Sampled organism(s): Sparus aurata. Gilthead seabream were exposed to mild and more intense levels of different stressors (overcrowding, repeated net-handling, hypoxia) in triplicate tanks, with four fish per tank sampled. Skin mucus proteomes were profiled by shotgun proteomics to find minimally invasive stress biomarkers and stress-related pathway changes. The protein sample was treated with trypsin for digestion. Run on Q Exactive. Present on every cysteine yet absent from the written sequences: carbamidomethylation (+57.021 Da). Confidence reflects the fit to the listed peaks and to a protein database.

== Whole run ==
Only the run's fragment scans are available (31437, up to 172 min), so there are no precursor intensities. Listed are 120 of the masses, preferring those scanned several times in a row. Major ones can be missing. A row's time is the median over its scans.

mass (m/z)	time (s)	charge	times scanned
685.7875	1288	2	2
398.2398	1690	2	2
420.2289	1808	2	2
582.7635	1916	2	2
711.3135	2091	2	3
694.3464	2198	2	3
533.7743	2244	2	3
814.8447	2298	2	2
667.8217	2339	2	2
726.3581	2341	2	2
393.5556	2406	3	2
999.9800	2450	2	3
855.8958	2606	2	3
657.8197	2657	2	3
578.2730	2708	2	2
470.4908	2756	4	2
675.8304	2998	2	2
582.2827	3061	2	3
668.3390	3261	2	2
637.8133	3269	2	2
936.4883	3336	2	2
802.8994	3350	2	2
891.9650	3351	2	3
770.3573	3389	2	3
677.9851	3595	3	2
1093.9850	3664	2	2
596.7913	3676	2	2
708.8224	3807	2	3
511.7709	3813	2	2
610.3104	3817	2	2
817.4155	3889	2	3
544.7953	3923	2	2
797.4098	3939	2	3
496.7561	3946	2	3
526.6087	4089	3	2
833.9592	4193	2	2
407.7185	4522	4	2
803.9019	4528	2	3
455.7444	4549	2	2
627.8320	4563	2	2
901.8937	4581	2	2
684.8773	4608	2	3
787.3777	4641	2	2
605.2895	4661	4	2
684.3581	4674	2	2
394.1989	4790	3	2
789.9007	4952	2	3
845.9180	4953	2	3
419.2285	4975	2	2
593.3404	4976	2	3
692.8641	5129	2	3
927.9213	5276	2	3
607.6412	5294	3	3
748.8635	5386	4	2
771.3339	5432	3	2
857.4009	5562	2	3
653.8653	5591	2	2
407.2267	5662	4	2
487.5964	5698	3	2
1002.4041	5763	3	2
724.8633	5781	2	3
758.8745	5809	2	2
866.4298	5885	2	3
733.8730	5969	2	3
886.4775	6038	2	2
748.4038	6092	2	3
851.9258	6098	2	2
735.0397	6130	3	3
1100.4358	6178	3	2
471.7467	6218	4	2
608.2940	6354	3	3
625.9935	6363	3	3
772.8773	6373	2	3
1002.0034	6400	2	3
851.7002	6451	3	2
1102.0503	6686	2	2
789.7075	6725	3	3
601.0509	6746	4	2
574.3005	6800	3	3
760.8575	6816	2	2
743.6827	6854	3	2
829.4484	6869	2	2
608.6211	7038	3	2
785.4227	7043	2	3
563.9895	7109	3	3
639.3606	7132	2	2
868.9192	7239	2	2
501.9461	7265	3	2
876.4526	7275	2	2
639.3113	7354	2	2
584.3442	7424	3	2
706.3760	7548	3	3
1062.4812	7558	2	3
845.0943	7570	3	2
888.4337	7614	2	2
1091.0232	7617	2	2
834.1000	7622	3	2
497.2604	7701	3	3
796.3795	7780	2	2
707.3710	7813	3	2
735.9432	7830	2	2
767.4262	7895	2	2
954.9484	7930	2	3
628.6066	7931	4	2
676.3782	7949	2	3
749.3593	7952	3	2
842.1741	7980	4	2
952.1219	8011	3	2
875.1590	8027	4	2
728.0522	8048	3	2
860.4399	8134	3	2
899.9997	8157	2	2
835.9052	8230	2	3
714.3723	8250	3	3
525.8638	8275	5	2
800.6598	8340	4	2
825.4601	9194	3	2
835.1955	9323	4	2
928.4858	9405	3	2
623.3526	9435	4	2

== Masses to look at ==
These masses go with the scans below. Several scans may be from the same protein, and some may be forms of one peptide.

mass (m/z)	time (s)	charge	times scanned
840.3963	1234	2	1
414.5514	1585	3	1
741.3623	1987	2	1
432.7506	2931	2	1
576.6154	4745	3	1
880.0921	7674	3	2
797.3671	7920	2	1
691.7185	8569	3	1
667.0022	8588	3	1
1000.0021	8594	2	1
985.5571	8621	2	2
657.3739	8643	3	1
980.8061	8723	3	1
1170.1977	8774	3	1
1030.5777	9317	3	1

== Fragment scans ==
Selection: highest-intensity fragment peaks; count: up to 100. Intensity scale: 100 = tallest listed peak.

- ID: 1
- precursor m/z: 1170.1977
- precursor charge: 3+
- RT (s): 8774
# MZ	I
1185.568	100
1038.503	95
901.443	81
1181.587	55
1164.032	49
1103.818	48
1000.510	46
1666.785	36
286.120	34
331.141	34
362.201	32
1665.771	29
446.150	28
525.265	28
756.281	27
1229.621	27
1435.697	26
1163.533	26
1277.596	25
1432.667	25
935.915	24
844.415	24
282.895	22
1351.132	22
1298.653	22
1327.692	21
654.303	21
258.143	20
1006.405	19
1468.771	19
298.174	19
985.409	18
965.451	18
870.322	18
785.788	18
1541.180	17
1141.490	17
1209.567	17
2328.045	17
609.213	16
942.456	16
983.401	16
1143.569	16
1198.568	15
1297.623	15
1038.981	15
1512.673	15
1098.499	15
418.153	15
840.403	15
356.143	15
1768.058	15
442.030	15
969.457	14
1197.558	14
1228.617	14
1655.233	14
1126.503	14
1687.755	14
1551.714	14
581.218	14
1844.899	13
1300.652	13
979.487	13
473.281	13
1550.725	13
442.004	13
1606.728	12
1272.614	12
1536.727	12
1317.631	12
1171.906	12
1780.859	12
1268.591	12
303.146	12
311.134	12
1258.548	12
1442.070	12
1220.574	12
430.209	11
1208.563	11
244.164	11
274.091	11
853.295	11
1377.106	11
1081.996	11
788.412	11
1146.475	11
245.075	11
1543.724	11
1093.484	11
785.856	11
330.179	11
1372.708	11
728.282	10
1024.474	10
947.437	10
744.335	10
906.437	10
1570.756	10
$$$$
Hits:
#1 SLPMGCYFNIYSFGSGYEHIFPTSVEYSQK	90%
Protein: von Willebrand factor A domain containing 5A (LOC115566844, A0A671W9F6)
Assignments: 258.143 is y2-NH3+; 286.120 is int. PMG; 298.174 is b3+; 362.201 is y3+; 446.150 is int. PMGC; 525.265 is y4+; 609.213 is int. PMGCY; 654.303 is y5+; 756.281 is int. PMGCYF; 840.403 is y7+; 1038.503 is y9+; 1081.996 is y19++; 1163.533 is y20++; 1164.032 is y20++ iso1; 1185.568 is y10+; 1298.653 is y11+

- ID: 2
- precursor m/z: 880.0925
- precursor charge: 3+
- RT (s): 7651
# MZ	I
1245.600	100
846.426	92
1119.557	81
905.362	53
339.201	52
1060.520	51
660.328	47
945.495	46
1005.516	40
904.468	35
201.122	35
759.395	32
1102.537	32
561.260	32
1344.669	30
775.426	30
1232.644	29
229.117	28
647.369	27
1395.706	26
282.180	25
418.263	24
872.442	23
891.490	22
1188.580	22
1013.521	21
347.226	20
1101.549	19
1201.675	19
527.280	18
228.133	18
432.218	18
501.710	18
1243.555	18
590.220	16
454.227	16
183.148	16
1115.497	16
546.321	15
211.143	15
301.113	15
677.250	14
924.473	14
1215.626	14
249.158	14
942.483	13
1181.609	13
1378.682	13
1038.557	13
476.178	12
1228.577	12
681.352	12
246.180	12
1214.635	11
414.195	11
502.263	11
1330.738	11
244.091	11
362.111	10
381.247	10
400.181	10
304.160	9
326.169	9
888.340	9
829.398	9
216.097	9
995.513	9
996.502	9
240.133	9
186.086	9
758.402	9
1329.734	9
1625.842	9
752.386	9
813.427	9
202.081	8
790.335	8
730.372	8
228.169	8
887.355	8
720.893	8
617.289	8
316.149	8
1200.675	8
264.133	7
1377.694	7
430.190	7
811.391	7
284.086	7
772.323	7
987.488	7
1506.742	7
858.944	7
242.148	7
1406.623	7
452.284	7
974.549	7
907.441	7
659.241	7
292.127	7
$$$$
Hits:
#1 VESNCSLDPLQYLNTEQTQATVK	99%
Protein: a variant or close relative of von Willebrand factor A domain containing 5A (LOC115566844, A0A671W9F6)
Assignments: 201.122 is a2+; 228.169 is y2-H2O+; 229.117 is b2+; 246.180 is y2+; 316.149 is b3+; 326.169 is int. LDP; 339.201 is int. PLQ; 347.226 is y3+; 362.111 is int. SNC; 418.263 is y4+; 430.190 is b4+; 454.227 is int. DPLQ; 476.178 is int. CSLD; 502.263 is int. PLQY; 546.321 is y5+; 590.220 is b5+; 647.369 is y6+; 659.241 is b6-H2O+; 677.250 is b6+; 758.402 is y7-NH3+; 772.323 is b7-H2O+; 775.426 is y7+; 790.335 is b7+; 858.944 is y15-NH3++; 887.355 is b8-H2O+; 888.340 is b8-NH3+; 904.468 is y8+; 905.362 is b8+; 1005.516 is y9+; 1101.549 is y10-H2O+; 1102.537 is y10-NH3+; 1115.497 is b10+; 1119.557 is y10+; 1214.635 is y11-H2O+; 1232.644 is y11+; 1243.555 is b11+; 1377.694 is y12-H2O+; 1378.682 is y12-NH3+; 1395.706 is y12+; 1406.623 is b12+; 1506.742 is y13-NH3+
Probable co-eluting peptide: AVENINSTIAPALVGQDVSVVEQER [z=3] - 304.160 is y2+; 414.195 is b4+; 432.218 is y3+; 527.280 is b5+; 561.260 is y4+; 660.328 is y5+; 759.395 is y6+; 829.398 is b8+; 846.426 is y7+; 942.483 is b9+; 945.495 is y8+; 1013.521 is b10+; 1060.520 is y9+; 1181.609 is b12+; 1188.580 is y10+; 1245.600 is y11+; 1344.669 is y12+; 1625.842 is y15+

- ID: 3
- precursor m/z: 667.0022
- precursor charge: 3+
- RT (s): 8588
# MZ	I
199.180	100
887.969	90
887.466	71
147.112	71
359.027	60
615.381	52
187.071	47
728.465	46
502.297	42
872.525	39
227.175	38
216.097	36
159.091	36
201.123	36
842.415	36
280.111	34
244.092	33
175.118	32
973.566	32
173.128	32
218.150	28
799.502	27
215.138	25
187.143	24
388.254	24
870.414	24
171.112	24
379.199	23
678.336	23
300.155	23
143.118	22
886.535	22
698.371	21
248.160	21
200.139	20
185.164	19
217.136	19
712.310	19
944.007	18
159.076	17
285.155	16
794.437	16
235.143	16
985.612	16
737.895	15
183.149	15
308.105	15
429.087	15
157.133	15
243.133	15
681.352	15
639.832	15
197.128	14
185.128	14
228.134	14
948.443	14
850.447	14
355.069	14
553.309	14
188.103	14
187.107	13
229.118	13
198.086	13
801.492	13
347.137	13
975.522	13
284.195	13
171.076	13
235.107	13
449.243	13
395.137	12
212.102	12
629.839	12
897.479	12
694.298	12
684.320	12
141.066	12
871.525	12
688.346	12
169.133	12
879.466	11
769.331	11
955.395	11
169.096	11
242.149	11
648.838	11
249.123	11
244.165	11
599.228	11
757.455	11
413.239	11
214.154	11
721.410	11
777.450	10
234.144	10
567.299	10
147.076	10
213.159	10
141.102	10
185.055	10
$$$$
Hits:
#1 CFSFGIGEGASSALINGLAK	99%
Protein: von Willebrand factor A domain containing 5A (LOC115566844, A0A671W9F6)
Assignments: 147.112 is y1+; 198.086 is int. GAS-H2O; 200.139 is y2-H2O+; 201.123 is y2-NH3+; 216.097 is int. GAS; 218.150 is y2+; 228.134 is int. GIG; 242.149 is int. GLA; 244.092 is int. GEG; 280.111 is a2+; 285.155 is int. ING; 300.155 is int. IGE; 308.105 is b2+; 388.254 is y4+; 395.137 is b3+; 502.297 is y5+; 599.228 is b5+; 615.381 is y6+; 684.320 is a6+; 694.298 is b6-H2O+; 712.310 is b6+; 728.465 is y7+; 769.331 is b7+; 799.502 is y8+; 886.535 is y9+; 955.395 is b9+; 973.566 is y10+

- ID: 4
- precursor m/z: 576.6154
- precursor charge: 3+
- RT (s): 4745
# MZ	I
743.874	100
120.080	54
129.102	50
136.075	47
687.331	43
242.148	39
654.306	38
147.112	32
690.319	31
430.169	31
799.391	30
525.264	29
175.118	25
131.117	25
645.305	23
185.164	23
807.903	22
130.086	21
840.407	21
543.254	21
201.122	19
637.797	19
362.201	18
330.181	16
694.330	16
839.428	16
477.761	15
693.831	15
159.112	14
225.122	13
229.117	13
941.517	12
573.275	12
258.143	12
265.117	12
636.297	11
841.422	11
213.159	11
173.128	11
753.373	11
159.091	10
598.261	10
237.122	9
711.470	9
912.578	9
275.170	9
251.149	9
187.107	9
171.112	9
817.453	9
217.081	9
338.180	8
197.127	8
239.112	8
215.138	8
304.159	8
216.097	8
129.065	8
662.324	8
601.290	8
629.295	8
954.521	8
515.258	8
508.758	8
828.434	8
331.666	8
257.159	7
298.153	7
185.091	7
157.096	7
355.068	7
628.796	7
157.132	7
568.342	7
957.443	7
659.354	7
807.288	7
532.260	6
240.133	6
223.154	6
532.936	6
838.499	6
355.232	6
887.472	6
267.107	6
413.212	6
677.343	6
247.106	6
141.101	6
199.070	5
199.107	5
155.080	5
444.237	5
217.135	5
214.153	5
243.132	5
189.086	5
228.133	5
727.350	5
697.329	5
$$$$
Relative to scan 1, this peptide measures about 1780.75 Da lighter. The peaks in common include that scan's y3+, y4+, y5+ and y7+.
Hits:
#1 YEHIFPTSVEYSQK	99%
Protein: von Willebrand factor A domain containing 5A (LOC115566844, A0A671W9F6)
Assignments: 120.080 is F immonium; 129.102 is y1-H2O+; 130.086 is y1-NH3+; 136.075 is Y immonium; 147.112 is y1+; 257.159 is y2-H2O+; 258.143 is y2-NH3+; 265.117 is a2+; 275.170 is y2+; 362.201 is y3+; 430.169 is b3+; 515.258 is a4+; 525.264 is y4+; 543.254 is b4+; 636.297 is y5-H2O+; 654.306 is y5+; 662.324 is a5+; 690.319 is b5+; 753.373 is y6+; 840.407 is y7+; 957.443 is b8-H2O+

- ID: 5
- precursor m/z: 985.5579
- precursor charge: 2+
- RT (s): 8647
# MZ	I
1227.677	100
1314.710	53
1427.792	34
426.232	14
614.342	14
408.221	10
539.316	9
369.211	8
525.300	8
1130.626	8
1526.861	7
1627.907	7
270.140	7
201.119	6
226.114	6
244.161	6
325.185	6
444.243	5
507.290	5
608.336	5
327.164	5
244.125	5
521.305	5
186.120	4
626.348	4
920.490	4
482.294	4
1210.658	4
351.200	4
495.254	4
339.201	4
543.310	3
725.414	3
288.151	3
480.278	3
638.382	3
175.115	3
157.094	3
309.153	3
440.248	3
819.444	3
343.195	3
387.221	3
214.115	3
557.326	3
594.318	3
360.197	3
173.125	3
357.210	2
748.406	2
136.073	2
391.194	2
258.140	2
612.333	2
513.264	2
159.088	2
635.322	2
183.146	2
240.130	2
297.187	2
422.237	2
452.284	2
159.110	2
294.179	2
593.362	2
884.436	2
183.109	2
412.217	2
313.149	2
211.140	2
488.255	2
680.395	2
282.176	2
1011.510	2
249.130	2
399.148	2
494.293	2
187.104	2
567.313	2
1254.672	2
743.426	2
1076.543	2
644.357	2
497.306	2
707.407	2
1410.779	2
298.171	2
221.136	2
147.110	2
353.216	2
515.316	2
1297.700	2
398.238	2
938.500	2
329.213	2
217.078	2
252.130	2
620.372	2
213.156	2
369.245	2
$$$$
Hits:
#1 GVSVTVLSPPITALFQGQR	50%
#2 GVSVTVLSPPITAIFQGQR	50%
Protein: von Willebrand factor A domain containing 5A (LOC115566844, A0A671W9F6)
Assignments for the leading candidate: 157.094 is b2+; 175.115 is y1+; 226.114 is b3-H2O+; 244.125 is b3+; 325.185 is b4-H2O+; 343.195 is b4+; 360.197 is y3+; 387.221 is int. VSVT; 426.232 is b5-H2O+; 444.243 is b5+; 480.278 is int. PPITA; 488.255 is y4+; 515.316 is a6+; 525.300 is b6-H2O+; 543.310 is b6+; 593.362 is int. PPITAL; 614.342 is y11++; 635.322 is y5+; 638.382 is b7-H2O+; 725.414 is b8-H2O+; 743.426 is b8+; 748.406 is y6+; 819.444 is y7+; 920.490 is y8+; 1130.626 is y10+; 1210.658 is y11-NH3+; 1227.677 is y11+; 1314.710 is y12+; 1427.792 is y13+; 1526.861 is y14+; 1627.907 is y15+

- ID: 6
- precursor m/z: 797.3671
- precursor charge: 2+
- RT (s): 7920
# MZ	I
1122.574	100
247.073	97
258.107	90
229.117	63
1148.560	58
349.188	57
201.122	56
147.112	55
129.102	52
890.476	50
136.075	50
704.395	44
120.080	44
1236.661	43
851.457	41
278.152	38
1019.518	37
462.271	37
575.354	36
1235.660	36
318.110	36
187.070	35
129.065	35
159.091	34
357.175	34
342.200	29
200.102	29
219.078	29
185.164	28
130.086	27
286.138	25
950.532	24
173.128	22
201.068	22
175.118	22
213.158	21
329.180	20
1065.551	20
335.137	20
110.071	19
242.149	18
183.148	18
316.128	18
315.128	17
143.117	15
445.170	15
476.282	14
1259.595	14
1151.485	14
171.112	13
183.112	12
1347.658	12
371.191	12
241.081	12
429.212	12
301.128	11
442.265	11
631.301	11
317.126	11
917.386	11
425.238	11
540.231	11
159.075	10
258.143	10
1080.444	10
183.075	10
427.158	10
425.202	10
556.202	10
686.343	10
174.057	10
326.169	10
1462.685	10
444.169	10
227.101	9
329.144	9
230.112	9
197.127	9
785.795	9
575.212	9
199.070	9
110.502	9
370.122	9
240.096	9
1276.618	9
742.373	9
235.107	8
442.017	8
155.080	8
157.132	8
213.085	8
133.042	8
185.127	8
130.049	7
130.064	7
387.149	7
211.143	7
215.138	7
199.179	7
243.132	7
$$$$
Hits:
#1 MDAQEEWELLAMK	99%
Protein: von Willebrand factor A domain containing 5A (LOC115566844, A0A671W9F6)
Assignments: 129.102 is y1-H2O+; 130.086 is y1-NH3+; 147.112 is y1+; 159.091 is W immonium; 219.078 is a2+; 247.073 is b2+; 278.152 is y2+; 315.128 is int. DAQ; 318.110 is b3+; 329.144 is int. AQE; 349.188 is y3+; 387.149 is int. QEE; 427.158 is int. EEW-H2O; 429.212 is int. WEL; 444.169 is int. DAQE; 445.170 is int. EEW; 462.271 is y4+; 575.212 is b5+; 575.354 is y5+; 704.395 is y6+; 890.476 is y7+; 1019.518 is y8+; 1148.560 is y9+; 1259.595 is y10-NH3+; 1276.618 is y10+; 1347.658 is y11+; 1462.685 is y12+
Probable co-eluting peptide: AGEVLGDVFEVSTIR [z=2] - 129.065 is b2+; 175.118 is y1+; 258.107 is b3+; 357.175 is b4+; 476.282 is y4+; 851.457 is y7+; 950.532 is y8+; 1065.551 is y9+; 1122.574 is y10+; 1235.660 is y11+

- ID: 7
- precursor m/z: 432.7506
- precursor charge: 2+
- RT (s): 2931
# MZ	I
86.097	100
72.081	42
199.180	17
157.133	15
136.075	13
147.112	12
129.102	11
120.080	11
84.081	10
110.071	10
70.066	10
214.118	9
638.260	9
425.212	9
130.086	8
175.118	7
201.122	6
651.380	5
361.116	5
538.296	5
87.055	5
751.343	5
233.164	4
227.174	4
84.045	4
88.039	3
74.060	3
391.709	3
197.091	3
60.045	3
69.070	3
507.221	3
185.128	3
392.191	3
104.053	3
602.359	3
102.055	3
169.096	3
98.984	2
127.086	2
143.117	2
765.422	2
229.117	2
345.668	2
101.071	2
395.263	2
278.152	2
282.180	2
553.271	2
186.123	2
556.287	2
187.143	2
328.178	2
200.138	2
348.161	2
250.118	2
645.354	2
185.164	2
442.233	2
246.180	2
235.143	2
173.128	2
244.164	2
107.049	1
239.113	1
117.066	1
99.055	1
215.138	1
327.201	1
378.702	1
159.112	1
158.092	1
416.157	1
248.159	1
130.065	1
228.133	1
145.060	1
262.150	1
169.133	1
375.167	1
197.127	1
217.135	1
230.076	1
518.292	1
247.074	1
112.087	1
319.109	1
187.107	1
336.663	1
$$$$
Hits:
#1 VNLIYSR	99%
Protein: Delta(3,5)-Delta(2,4)-dienoyl-CoA isomerase, mitochondrial (ECH1, A0A671US24)
Assignments: 60.045 is S immonium; 72.081 is V immonium; 86.097 is L/I immonium; 87.055 is N immonium; 112.087 is R-NH3 immonium; 136.075 is Y immonium; 158.092 is y1-NH3+; 175.118 is y1+; 186.123 is a2+; 197.091 is b2-NH3+; 200.138 is int. NL-CO; 214.118 is b2+; 228.133 is int. NL; 262.150 is y2+; 327.201 is b3+; 425.212 is y3+; 538.296 is y4+; 651.380 is y5+; 765.422 is y6+
Probable co-eluting peptide: ILMDNMK [z=2] - 147.112 is y1+; 227.174 is b2+; 278.152 is y2+; 392.191 is y3+; 507.221 is y4+; 638.260 is y5+; 751.343 is y6+

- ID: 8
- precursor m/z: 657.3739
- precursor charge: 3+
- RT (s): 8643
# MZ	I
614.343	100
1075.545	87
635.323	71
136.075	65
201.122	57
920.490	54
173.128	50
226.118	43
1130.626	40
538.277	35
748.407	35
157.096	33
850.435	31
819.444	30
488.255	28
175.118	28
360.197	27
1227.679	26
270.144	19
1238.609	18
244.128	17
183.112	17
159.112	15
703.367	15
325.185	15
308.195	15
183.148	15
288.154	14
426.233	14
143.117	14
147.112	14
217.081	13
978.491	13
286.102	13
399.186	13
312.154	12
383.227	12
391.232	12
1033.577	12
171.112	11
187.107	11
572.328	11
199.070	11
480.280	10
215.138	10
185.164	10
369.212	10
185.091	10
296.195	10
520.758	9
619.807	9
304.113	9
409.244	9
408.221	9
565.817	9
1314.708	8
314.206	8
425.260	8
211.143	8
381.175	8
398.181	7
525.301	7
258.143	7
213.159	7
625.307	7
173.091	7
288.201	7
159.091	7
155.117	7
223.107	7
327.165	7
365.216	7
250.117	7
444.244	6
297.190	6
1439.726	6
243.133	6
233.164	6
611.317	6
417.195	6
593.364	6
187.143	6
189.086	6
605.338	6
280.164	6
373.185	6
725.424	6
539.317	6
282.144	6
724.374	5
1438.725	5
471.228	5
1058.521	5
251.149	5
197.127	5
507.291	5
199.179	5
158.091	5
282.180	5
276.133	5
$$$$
Hits:
#1 GVSVTVLSPPITALFQGQR	50%
#2 GVSVTVLSPPITAIFQGQR	50%
Protein: von Willebrand factor A domain containing 5A (LOC115566844, A0A671W9F6)
Assignments for the leading candidate: 157.096 is b2+; 158.091 is y1-NH3+; 175.118 is y1+; 226.118 is b3-H2O+; 244.128 is b3+; 270.144 is int. SVT-H2O; 282.144 is int. SPP; 288.154 is int. SVT; 296.195 is int. TVL-H2O; 308.195 is int. PPI; 314.206 is int. TVL; 325.185 is b4-H2O+; 360.197 is y3+; 383.227 is int. PITA; 409.244 is int. PPIT; 426.233 is b5-H2O+; 444.244 is b5+; 471.228 is y4-NH3+; 480.280 is int. PPITA; 488.255 is y4+; 525.301 is b6-H2O+; 565.817 is y10++; 593.364 is int. PPITAL; 605.338 is y11-H2O++; 614.343 is y11++; 635.323 is y5+; 748.407 is y6+; 819.444 is y7+; 920.490 is y8+; 1033.577 is y9+; 1130.626 is y10+; 1227.679 is y11+; 1314.708 is y12+
Probable co-eluting peptide: LSESLSLYPQFMFHLR [z=3] - 201.122 is b2+; 288.201 is y2+; 417.195 is b4+; 425.260 is y3+; 572.328 is y4+; 703.367 is y5+; 850.435 is y6+; 978.491 is y7+; 1075.545 is y8+; 1238.609 is y9+; 1438.725 is y11+

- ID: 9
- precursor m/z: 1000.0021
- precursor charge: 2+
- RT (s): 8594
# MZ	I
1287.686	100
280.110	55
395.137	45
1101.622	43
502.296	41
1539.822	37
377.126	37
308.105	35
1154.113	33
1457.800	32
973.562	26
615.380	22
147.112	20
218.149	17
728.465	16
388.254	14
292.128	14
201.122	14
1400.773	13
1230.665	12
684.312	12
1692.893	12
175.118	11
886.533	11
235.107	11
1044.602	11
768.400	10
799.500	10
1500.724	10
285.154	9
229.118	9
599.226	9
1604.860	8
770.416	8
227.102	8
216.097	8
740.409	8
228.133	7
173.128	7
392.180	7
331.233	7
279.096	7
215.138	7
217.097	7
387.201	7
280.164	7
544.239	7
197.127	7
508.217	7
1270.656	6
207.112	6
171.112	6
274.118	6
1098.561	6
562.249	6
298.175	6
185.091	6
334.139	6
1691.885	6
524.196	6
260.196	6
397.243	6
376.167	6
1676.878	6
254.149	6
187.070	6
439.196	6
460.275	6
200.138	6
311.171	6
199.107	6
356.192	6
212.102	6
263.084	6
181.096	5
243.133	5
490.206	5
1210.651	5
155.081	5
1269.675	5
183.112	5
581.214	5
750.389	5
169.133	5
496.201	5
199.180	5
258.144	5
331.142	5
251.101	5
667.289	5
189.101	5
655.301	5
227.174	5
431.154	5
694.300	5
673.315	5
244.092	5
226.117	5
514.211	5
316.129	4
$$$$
Same neutral mass as scan 3, at another charge and at about the same time. Recurring here: scan 3's y2+, y4+, y5+, y6+, y7+, y8+, y9+ and y10+.
Hits:
#1 CFSFGIGEGASSALINGLAK	99%
Protein: von Willebrand factor A domain containing 5A (LOC115566844, A0A671W9F6)
Assignments: 147.112 is y1+; 171.112 is int. GI; 187.070 is int. GE; 199.180 is int. LI-CO; 200.138 is y2-H2O+; 201.122 is y2-NH3+; 207.112 is int. FS-CO; 216.097 is int. GAS; 217.097 is int. FS-H2O; 218.149 is y2+; 227.174 is int. LI; 228.133 is int. IN; 235.107 is int. FS; 244.092 is int. GEG; 274.118 is int. SFG-H2O; 280.110 is a2+; 285.154 is int. ING; 292.128 is int. SFG; 308.105 is b2+; 331.233 is y3+; 356.192 is int. NGLA; 377.126 is b3-H2O+; 388.254 is y4+; 395.137 is b3+; 439.196 is int. FSFG; 502.296 is y5+; 524.196 is b4-H2O+; 581.214 is b5-H2O+; 599.226 is b5+; 615.380 is y6+; 694.300 is b6-H2O+; 728.465 is y7+; 799.500 is y8+; 886.533 is y9+; 973.562 is y10+; 1044.602 is y11+; 1101.622 is y12+; 1230.665 is y13+; 1269.675 is y14-H2O+; 1270.656 is y14-NH3+; 1287.686 is y14+; 1400.773 is y15+; 1457.800 is y16+; 1604.860 is y17+; 1691.885 is y18+; 1692.893 is y18+ iso1
Probable co-eluting peptide: LDYSTIPTVVFSHPPIGTVGLTEDEAIK [z=3] - 229.118 is b2+; 260.196 is y2+; 392.180 is b3+; 460.275 is y4+; 1539.822 is y15+; 1676.878 is y16+

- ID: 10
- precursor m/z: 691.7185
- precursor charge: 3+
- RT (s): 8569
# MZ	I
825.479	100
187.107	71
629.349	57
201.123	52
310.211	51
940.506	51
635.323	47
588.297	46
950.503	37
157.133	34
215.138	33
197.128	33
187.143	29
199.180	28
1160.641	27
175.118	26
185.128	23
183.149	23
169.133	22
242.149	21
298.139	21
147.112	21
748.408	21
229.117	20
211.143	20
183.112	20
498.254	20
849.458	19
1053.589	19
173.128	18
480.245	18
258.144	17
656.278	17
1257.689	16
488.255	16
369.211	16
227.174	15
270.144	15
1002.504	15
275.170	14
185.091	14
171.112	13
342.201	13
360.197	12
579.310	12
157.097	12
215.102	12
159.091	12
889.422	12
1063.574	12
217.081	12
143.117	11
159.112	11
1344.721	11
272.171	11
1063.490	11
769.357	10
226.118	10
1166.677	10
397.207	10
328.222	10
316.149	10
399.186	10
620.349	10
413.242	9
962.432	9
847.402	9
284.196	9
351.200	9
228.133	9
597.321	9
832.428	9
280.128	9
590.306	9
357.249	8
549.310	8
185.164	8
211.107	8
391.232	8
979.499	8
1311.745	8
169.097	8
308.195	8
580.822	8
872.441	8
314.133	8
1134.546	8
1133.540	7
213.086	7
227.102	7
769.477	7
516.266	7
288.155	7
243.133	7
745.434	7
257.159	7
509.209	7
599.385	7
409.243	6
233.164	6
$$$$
Hits:
#1 EVSVTVISPPITTLFQGQR selected as M+1	50%
#2 EVSVTVLSPPITTLFQGQR selected as M+1	50%
Protein: a variant or close relative of von Willebrand factor A domain containing 5A (LOC115566844, A0A671W9F6)
Assignments for the leading candidate: 175.118 is y1+; 201.123 is a2+; 211.107 is b2-H2O+; 229.117 is b2+; 288.155 is a3+; 298.139 is b3-H2O+; 308.195 is int. PPI; 316.149 is b3+; 360.197 is y3+; 397.207 is b4-H2O+; 409.243 is int. PPIT; 488.255 is y4+; 498.254 is b5-H2O+; 516.266 is b5+; 580.822 is y10++; 597.321 is b6-H2O+; 620.349 is y11-H2O++; 629.349 is y11++; 635.323 is y5+; 748.408 is y6+; 832.428 is y7-NH3+; 849.458 is y7+; 950.503 is y8+; 1160.641 is y10+; 1257.689 is y11+; 1344.721 is y12+

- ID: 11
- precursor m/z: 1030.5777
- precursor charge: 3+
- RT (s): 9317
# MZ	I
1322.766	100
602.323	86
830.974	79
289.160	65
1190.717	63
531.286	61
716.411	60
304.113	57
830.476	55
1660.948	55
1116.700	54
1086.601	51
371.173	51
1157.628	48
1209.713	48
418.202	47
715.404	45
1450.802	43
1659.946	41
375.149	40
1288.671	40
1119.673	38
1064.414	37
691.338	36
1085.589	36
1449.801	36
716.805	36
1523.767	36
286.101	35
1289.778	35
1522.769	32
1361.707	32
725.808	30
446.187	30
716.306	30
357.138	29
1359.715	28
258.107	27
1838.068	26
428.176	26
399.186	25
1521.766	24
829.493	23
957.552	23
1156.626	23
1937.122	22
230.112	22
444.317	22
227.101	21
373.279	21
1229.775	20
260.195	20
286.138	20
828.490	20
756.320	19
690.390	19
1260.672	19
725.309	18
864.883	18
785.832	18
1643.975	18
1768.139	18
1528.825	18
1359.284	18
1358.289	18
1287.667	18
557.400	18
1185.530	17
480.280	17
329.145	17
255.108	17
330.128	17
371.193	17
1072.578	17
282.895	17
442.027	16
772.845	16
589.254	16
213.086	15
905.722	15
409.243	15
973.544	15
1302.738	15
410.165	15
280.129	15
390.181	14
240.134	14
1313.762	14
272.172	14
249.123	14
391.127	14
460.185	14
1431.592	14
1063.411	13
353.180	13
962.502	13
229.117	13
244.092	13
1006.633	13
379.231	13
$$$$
Hits:
#1 STDAAPEPASILVGHAETLLPLLSLLGLYK	90%
Protein: Multiple inositol polyphosphate phosphatase 1 (MINPP1, A0A671XJ46)
Assignments: 286.101 is b3-H2O+; 304.113 is b3+; 357.138 is b4-H2O+; 375.149 is b4+; 428.176 is b5-H2O+; 446.187 is b5+; 480.280 is y4+; 1116.700 is y10+; 1209.713 is y23++; 1229.775 is y11+; 1313.762 is y25-H2O++; 1322.766 is y25++; 1358.289 is y26++; 1643.975 is y15+; 1838.068 is y17+; 1937.122 is y18+

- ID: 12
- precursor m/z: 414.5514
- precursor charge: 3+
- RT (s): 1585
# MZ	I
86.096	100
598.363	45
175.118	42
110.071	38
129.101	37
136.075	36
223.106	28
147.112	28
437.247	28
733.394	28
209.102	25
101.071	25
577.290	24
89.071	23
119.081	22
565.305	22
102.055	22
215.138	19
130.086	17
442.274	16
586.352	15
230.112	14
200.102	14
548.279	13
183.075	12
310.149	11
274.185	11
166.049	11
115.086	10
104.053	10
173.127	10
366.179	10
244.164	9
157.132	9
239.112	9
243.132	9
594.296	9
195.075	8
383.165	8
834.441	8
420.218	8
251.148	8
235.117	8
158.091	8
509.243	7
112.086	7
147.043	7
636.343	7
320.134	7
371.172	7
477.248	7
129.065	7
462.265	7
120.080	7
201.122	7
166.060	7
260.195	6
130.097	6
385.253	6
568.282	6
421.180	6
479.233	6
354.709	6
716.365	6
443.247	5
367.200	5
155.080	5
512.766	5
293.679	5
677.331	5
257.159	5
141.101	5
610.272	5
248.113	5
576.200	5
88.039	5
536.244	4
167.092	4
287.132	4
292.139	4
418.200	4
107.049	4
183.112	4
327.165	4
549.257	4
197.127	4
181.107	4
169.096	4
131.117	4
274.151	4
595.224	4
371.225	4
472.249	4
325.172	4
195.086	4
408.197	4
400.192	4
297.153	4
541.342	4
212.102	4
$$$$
Hits:
#1 AQAHTPAQYVR	99%
Protein: Drebrin (si:dkey-40c11.2, A0A671Y814)
Assignments: 101.071 is Q immonium; 110.071 is H immonium; 112.086 is R-NH3 immonium; 136.075 is Y immonium; 158.091 is y1-NH3+; 175.118 is y1+; 183.075 is b2-NH3+; 200.102 is b2+; 257.159 is y2-NH3+; 274.185 is y2+; 292.139 is int. AHT-H2O; 297.153 is int. PAQ; 310.149 is int. AHT; 367.200 is y6++; 408.197 is b4+; 420.218 is y3-NH3+; 437.247 is y3+; 477.248 is y8-H2O++; 509.243 is b5+; 512.766 is y9-H2O++; 548.279 is y4-NH3+; 565.305 is y4+; 577.290 is y10-NH3++; 636.343 is y5+; 677.331 is b7+; 716.365 is y6-NH3+; 733.394 is y6+; 834.441 is y7+

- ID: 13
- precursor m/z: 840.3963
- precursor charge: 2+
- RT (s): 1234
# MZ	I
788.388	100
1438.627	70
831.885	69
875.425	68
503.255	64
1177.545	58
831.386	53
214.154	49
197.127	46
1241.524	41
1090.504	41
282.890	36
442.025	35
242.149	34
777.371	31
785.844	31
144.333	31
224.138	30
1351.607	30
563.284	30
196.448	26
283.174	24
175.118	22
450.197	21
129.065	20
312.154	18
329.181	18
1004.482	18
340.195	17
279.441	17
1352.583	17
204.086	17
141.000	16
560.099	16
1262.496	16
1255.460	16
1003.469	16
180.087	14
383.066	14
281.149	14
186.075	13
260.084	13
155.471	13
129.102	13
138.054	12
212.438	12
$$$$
Hits:
#1 QLSSSSSQSPTSPGSSR	99%
Protein: Drebrin (si:dkey-40c11.2, A0A671Y814)
Assignments: 175.118 is y1+; 214.154 is a2+; 224.138 is b2-H2O+; 242.149 is b2+; 312.154 is b3-NH3+; 329.181 is b3+; 503.255 is b5+; 788.388 is y8+; 831.386 is parent-H2O++; 831.885 is parent-NH3++; 875.425 is y9+; 1003.469 is y10+; 1004.482 is y10+ iso1; 1090.504 is b11+; 1177.545 is b12+; 1351.607 is y14+; 1438.627 is y15+

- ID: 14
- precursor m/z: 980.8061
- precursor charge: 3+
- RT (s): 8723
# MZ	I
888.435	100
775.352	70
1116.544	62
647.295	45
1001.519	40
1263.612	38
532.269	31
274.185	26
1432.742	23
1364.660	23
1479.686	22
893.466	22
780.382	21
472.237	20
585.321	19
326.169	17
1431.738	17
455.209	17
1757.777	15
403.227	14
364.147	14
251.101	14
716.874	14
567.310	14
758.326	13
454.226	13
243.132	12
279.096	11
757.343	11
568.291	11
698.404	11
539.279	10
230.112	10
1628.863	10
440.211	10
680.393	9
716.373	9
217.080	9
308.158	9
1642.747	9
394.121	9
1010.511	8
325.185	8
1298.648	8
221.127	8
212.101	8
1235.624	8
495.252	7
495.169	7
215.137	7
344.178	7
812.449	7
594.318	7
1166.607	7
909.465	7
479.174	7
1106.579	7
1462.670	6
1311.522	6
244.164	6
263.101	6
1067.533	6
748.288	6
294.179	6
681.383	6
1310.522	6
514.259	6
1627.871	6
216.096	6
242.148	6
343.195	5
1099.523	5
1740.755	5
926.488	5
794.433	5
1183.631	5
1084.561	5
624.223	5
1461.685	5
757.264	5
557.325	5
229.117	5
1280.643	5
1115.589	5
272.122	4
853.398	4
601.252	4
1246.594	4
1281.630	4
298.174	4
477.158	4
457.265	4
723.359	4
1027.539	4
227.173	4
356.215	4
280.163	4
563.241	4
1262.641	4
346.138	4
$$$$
Hits:
#1 QTLEILNNTGVDYDTFDILQDEEVR	99%
Protein: Glutaredoxin 3 (GLRX3, A0A671W679)
Assignments: 212.101 is b2-H2O+; 215.137 is int. TL; 216.096 is int. NT; 217.080 is int. DT; 227.173 is int. IL; 229.117 is int. DI; 230.112 is b2+; 242.148 is int. LQ; 243.132 is int. LE; 251.101 is int. DY-CO; 263.101 is int. FD; 272.122 is int. GVD; 274.185 is y2+; 279.096 is int. DY; 325.185 is b3-H2O+; 326.169 is b3-NH3+; 343.195 is b3+; 344.178 is int. TLE; 346.138 is int. DTF-H2O; 356.215 is int. LEI; 364.147 is int. DTF; 394.121 is int. DYD; 403.227 is y3+; 454.226 is b4-H2O+; 455.209 is b4-NH3+; 457.265 is int. TLEI; 472.237 is b4+; 479.174 is int. DTFD; 495.169 is int. DYDT; 514.259 is y4-H2O+; 532.269 is y4+; 557.325 is a5+; 567.310 is b5-H2O+; 568.291 is b5-NH3+; 585.321 is b5+; 647.295 is y5+; 680.393 is b6-H2O+; 681.383 is b6-NH3+; 698.404 is b6+; 757.343 is y6-H2O+; 758.326 is y6-NH3+; 775.352 is y6+; 794.433 is b7-H2O+; 812.449 is b7+; 888.435 is y7+; 909.465 is b8-NH3+; 926.488 is b8+; 1001.519 is y8+; 1010.511 is b9-NH3+; 1027.539 is b9+; 1067.533 is b10-NH3+; 1084.561 is b10+; 1099.523 is y9-NH3+; 1116.544 is y9+; 1166.607 is b11-NH3+; 1183.631 is b11+; 1246.594 is y10-NH3+; 1263.612 is y10+; 1280.643 is b12-H2O+; 1281.630 is b12-NH3+; 1298.648 is b12+; 1364.660 is y11+; 1461.685 is y12-H2O+; 1462.670 is y12-NH3+; 1479.686 is y12+; 1642.747 is y13+; 1740.755 is y14-NH3+; 1757.777 is y14+

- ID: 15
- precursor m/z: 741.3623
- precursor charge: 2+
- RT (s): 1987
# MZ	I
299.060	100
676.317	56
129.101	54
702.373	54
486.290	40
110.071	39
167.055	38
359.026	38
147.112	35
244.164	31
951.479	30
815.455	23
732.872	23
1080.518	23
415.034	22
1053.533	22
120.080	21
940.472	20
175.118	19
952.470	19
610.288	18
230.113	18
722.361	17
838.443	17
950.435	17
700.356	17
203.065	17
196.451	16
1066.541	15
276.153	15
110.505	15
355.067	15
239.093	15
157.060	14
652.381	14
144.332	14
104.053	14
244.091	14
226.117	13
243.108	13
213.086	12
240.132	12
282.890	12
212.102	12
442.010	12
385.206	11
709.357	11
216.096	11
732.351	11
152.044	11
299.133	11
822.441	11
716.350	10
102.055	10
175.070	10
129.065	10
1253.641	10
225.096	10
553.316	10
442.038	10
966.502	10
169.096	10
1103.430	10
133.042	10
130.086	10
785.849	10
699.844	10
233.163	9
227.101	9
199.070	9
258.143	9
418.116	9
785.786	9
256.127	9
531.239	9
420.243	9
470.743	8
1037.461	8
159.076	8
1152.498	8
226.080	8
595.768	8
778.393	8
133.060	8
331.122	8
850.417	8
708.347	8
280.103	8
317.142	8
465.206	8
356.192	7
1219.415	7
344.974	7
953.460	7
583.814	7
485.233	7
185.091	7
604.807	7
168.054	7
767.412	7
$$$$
Hits:
#1 SADKEELVGTNYR	90%
Protein: Drebrin (si:dkey-40c11.2, A0A671Y814)
Assignments: 102.055 is E immonium; 159.076 is b2+; 175.118 is y1+; 531.239 is b5+; 604.807 is y10++; 610.288 is y5+; 709.357 is y6+; 732.351 is parent-H2O++; 822.441 is y7+; 951.479 is y8+; 1080.518 is y9+

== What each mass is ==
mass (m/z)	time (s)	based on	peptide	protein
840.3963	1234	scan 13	QLSSSSSQSPTSPGSSR	si:dkey-40c11.2
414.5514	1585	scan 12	AQAHTPAQYVR	si:dkey-40c11.2
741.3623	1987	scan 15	SADKEELVGTNYR	si:dkey-40c11.2
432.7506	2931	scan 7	VNLIYSR	ECH1
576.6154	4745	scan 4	YEHIFPTSVEYSQK	von Willebrand factor A domain containing 5A (A0A671W9F6)
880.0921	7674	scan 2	VESNCSLDPLQYLNTEQTQATVK	a variant or close relative of von Willebrand factor A domain containing 5A (A0A671W9F6)
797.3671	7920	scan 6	MDAQEEWELLAMK	von Willebrand factor A domain containing 5A (A0A671W9F6)
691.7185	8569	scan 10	EVSVTVISPPITTLFQGQR selected as M+1 (I or L uncertain)	a variant or close relative of von Willebrand factor A domain containing 5A (A0A671W9F6)
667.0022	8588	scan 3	CFSFGIGEGASSALINGLAK	von Willebrand factor A domain containing 5A (A0A671W9F6)
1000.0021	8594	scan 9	CFSFGIGEGASSALINGLAK	von Willebrand factor A domain containing 5A (A0A671W9F6)
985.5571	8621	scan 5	GVSVTVLSPPITALFQGQR (I or L uncertain)	von Willebrand factor A domain containing 5A (A0A671W9F6)
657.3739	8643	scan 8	GVSVTVLSPPITALFQGQR (I or L uncertain)	von Willebrand factor A domain containing 5A (A0A671W9F6)
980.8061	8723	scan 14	QTLEILNNTGVDYDTFDILQDEEVR	GLRX3
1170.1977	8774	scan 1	SLPMGCYFNIYSFGSGYEHIFPTSVEYSQK	von Willebrand factor A domain containing 5A (A0A671W9F6)
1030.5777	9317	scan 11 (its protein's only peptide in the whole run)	STDAAPEPASILVGHAETLLPLLSLLGLYK	MINPP1 (rests on one peptide)

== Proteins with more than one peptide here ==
- Scans 1, 2, 3, 4, 5, 6, 8, 9 and 10: 7 peptides of von Willebrand factor A domain containing 5A (LOC115566844, A0A671W9F6) or of its close relatives.
- Scans 12, 13 and 15: 3 peptides of Drebrin (si:dkey-40c11.2, A0A671Y814). These scans cover residues 138-148, 153-165 and 296-312 of its 723 residues.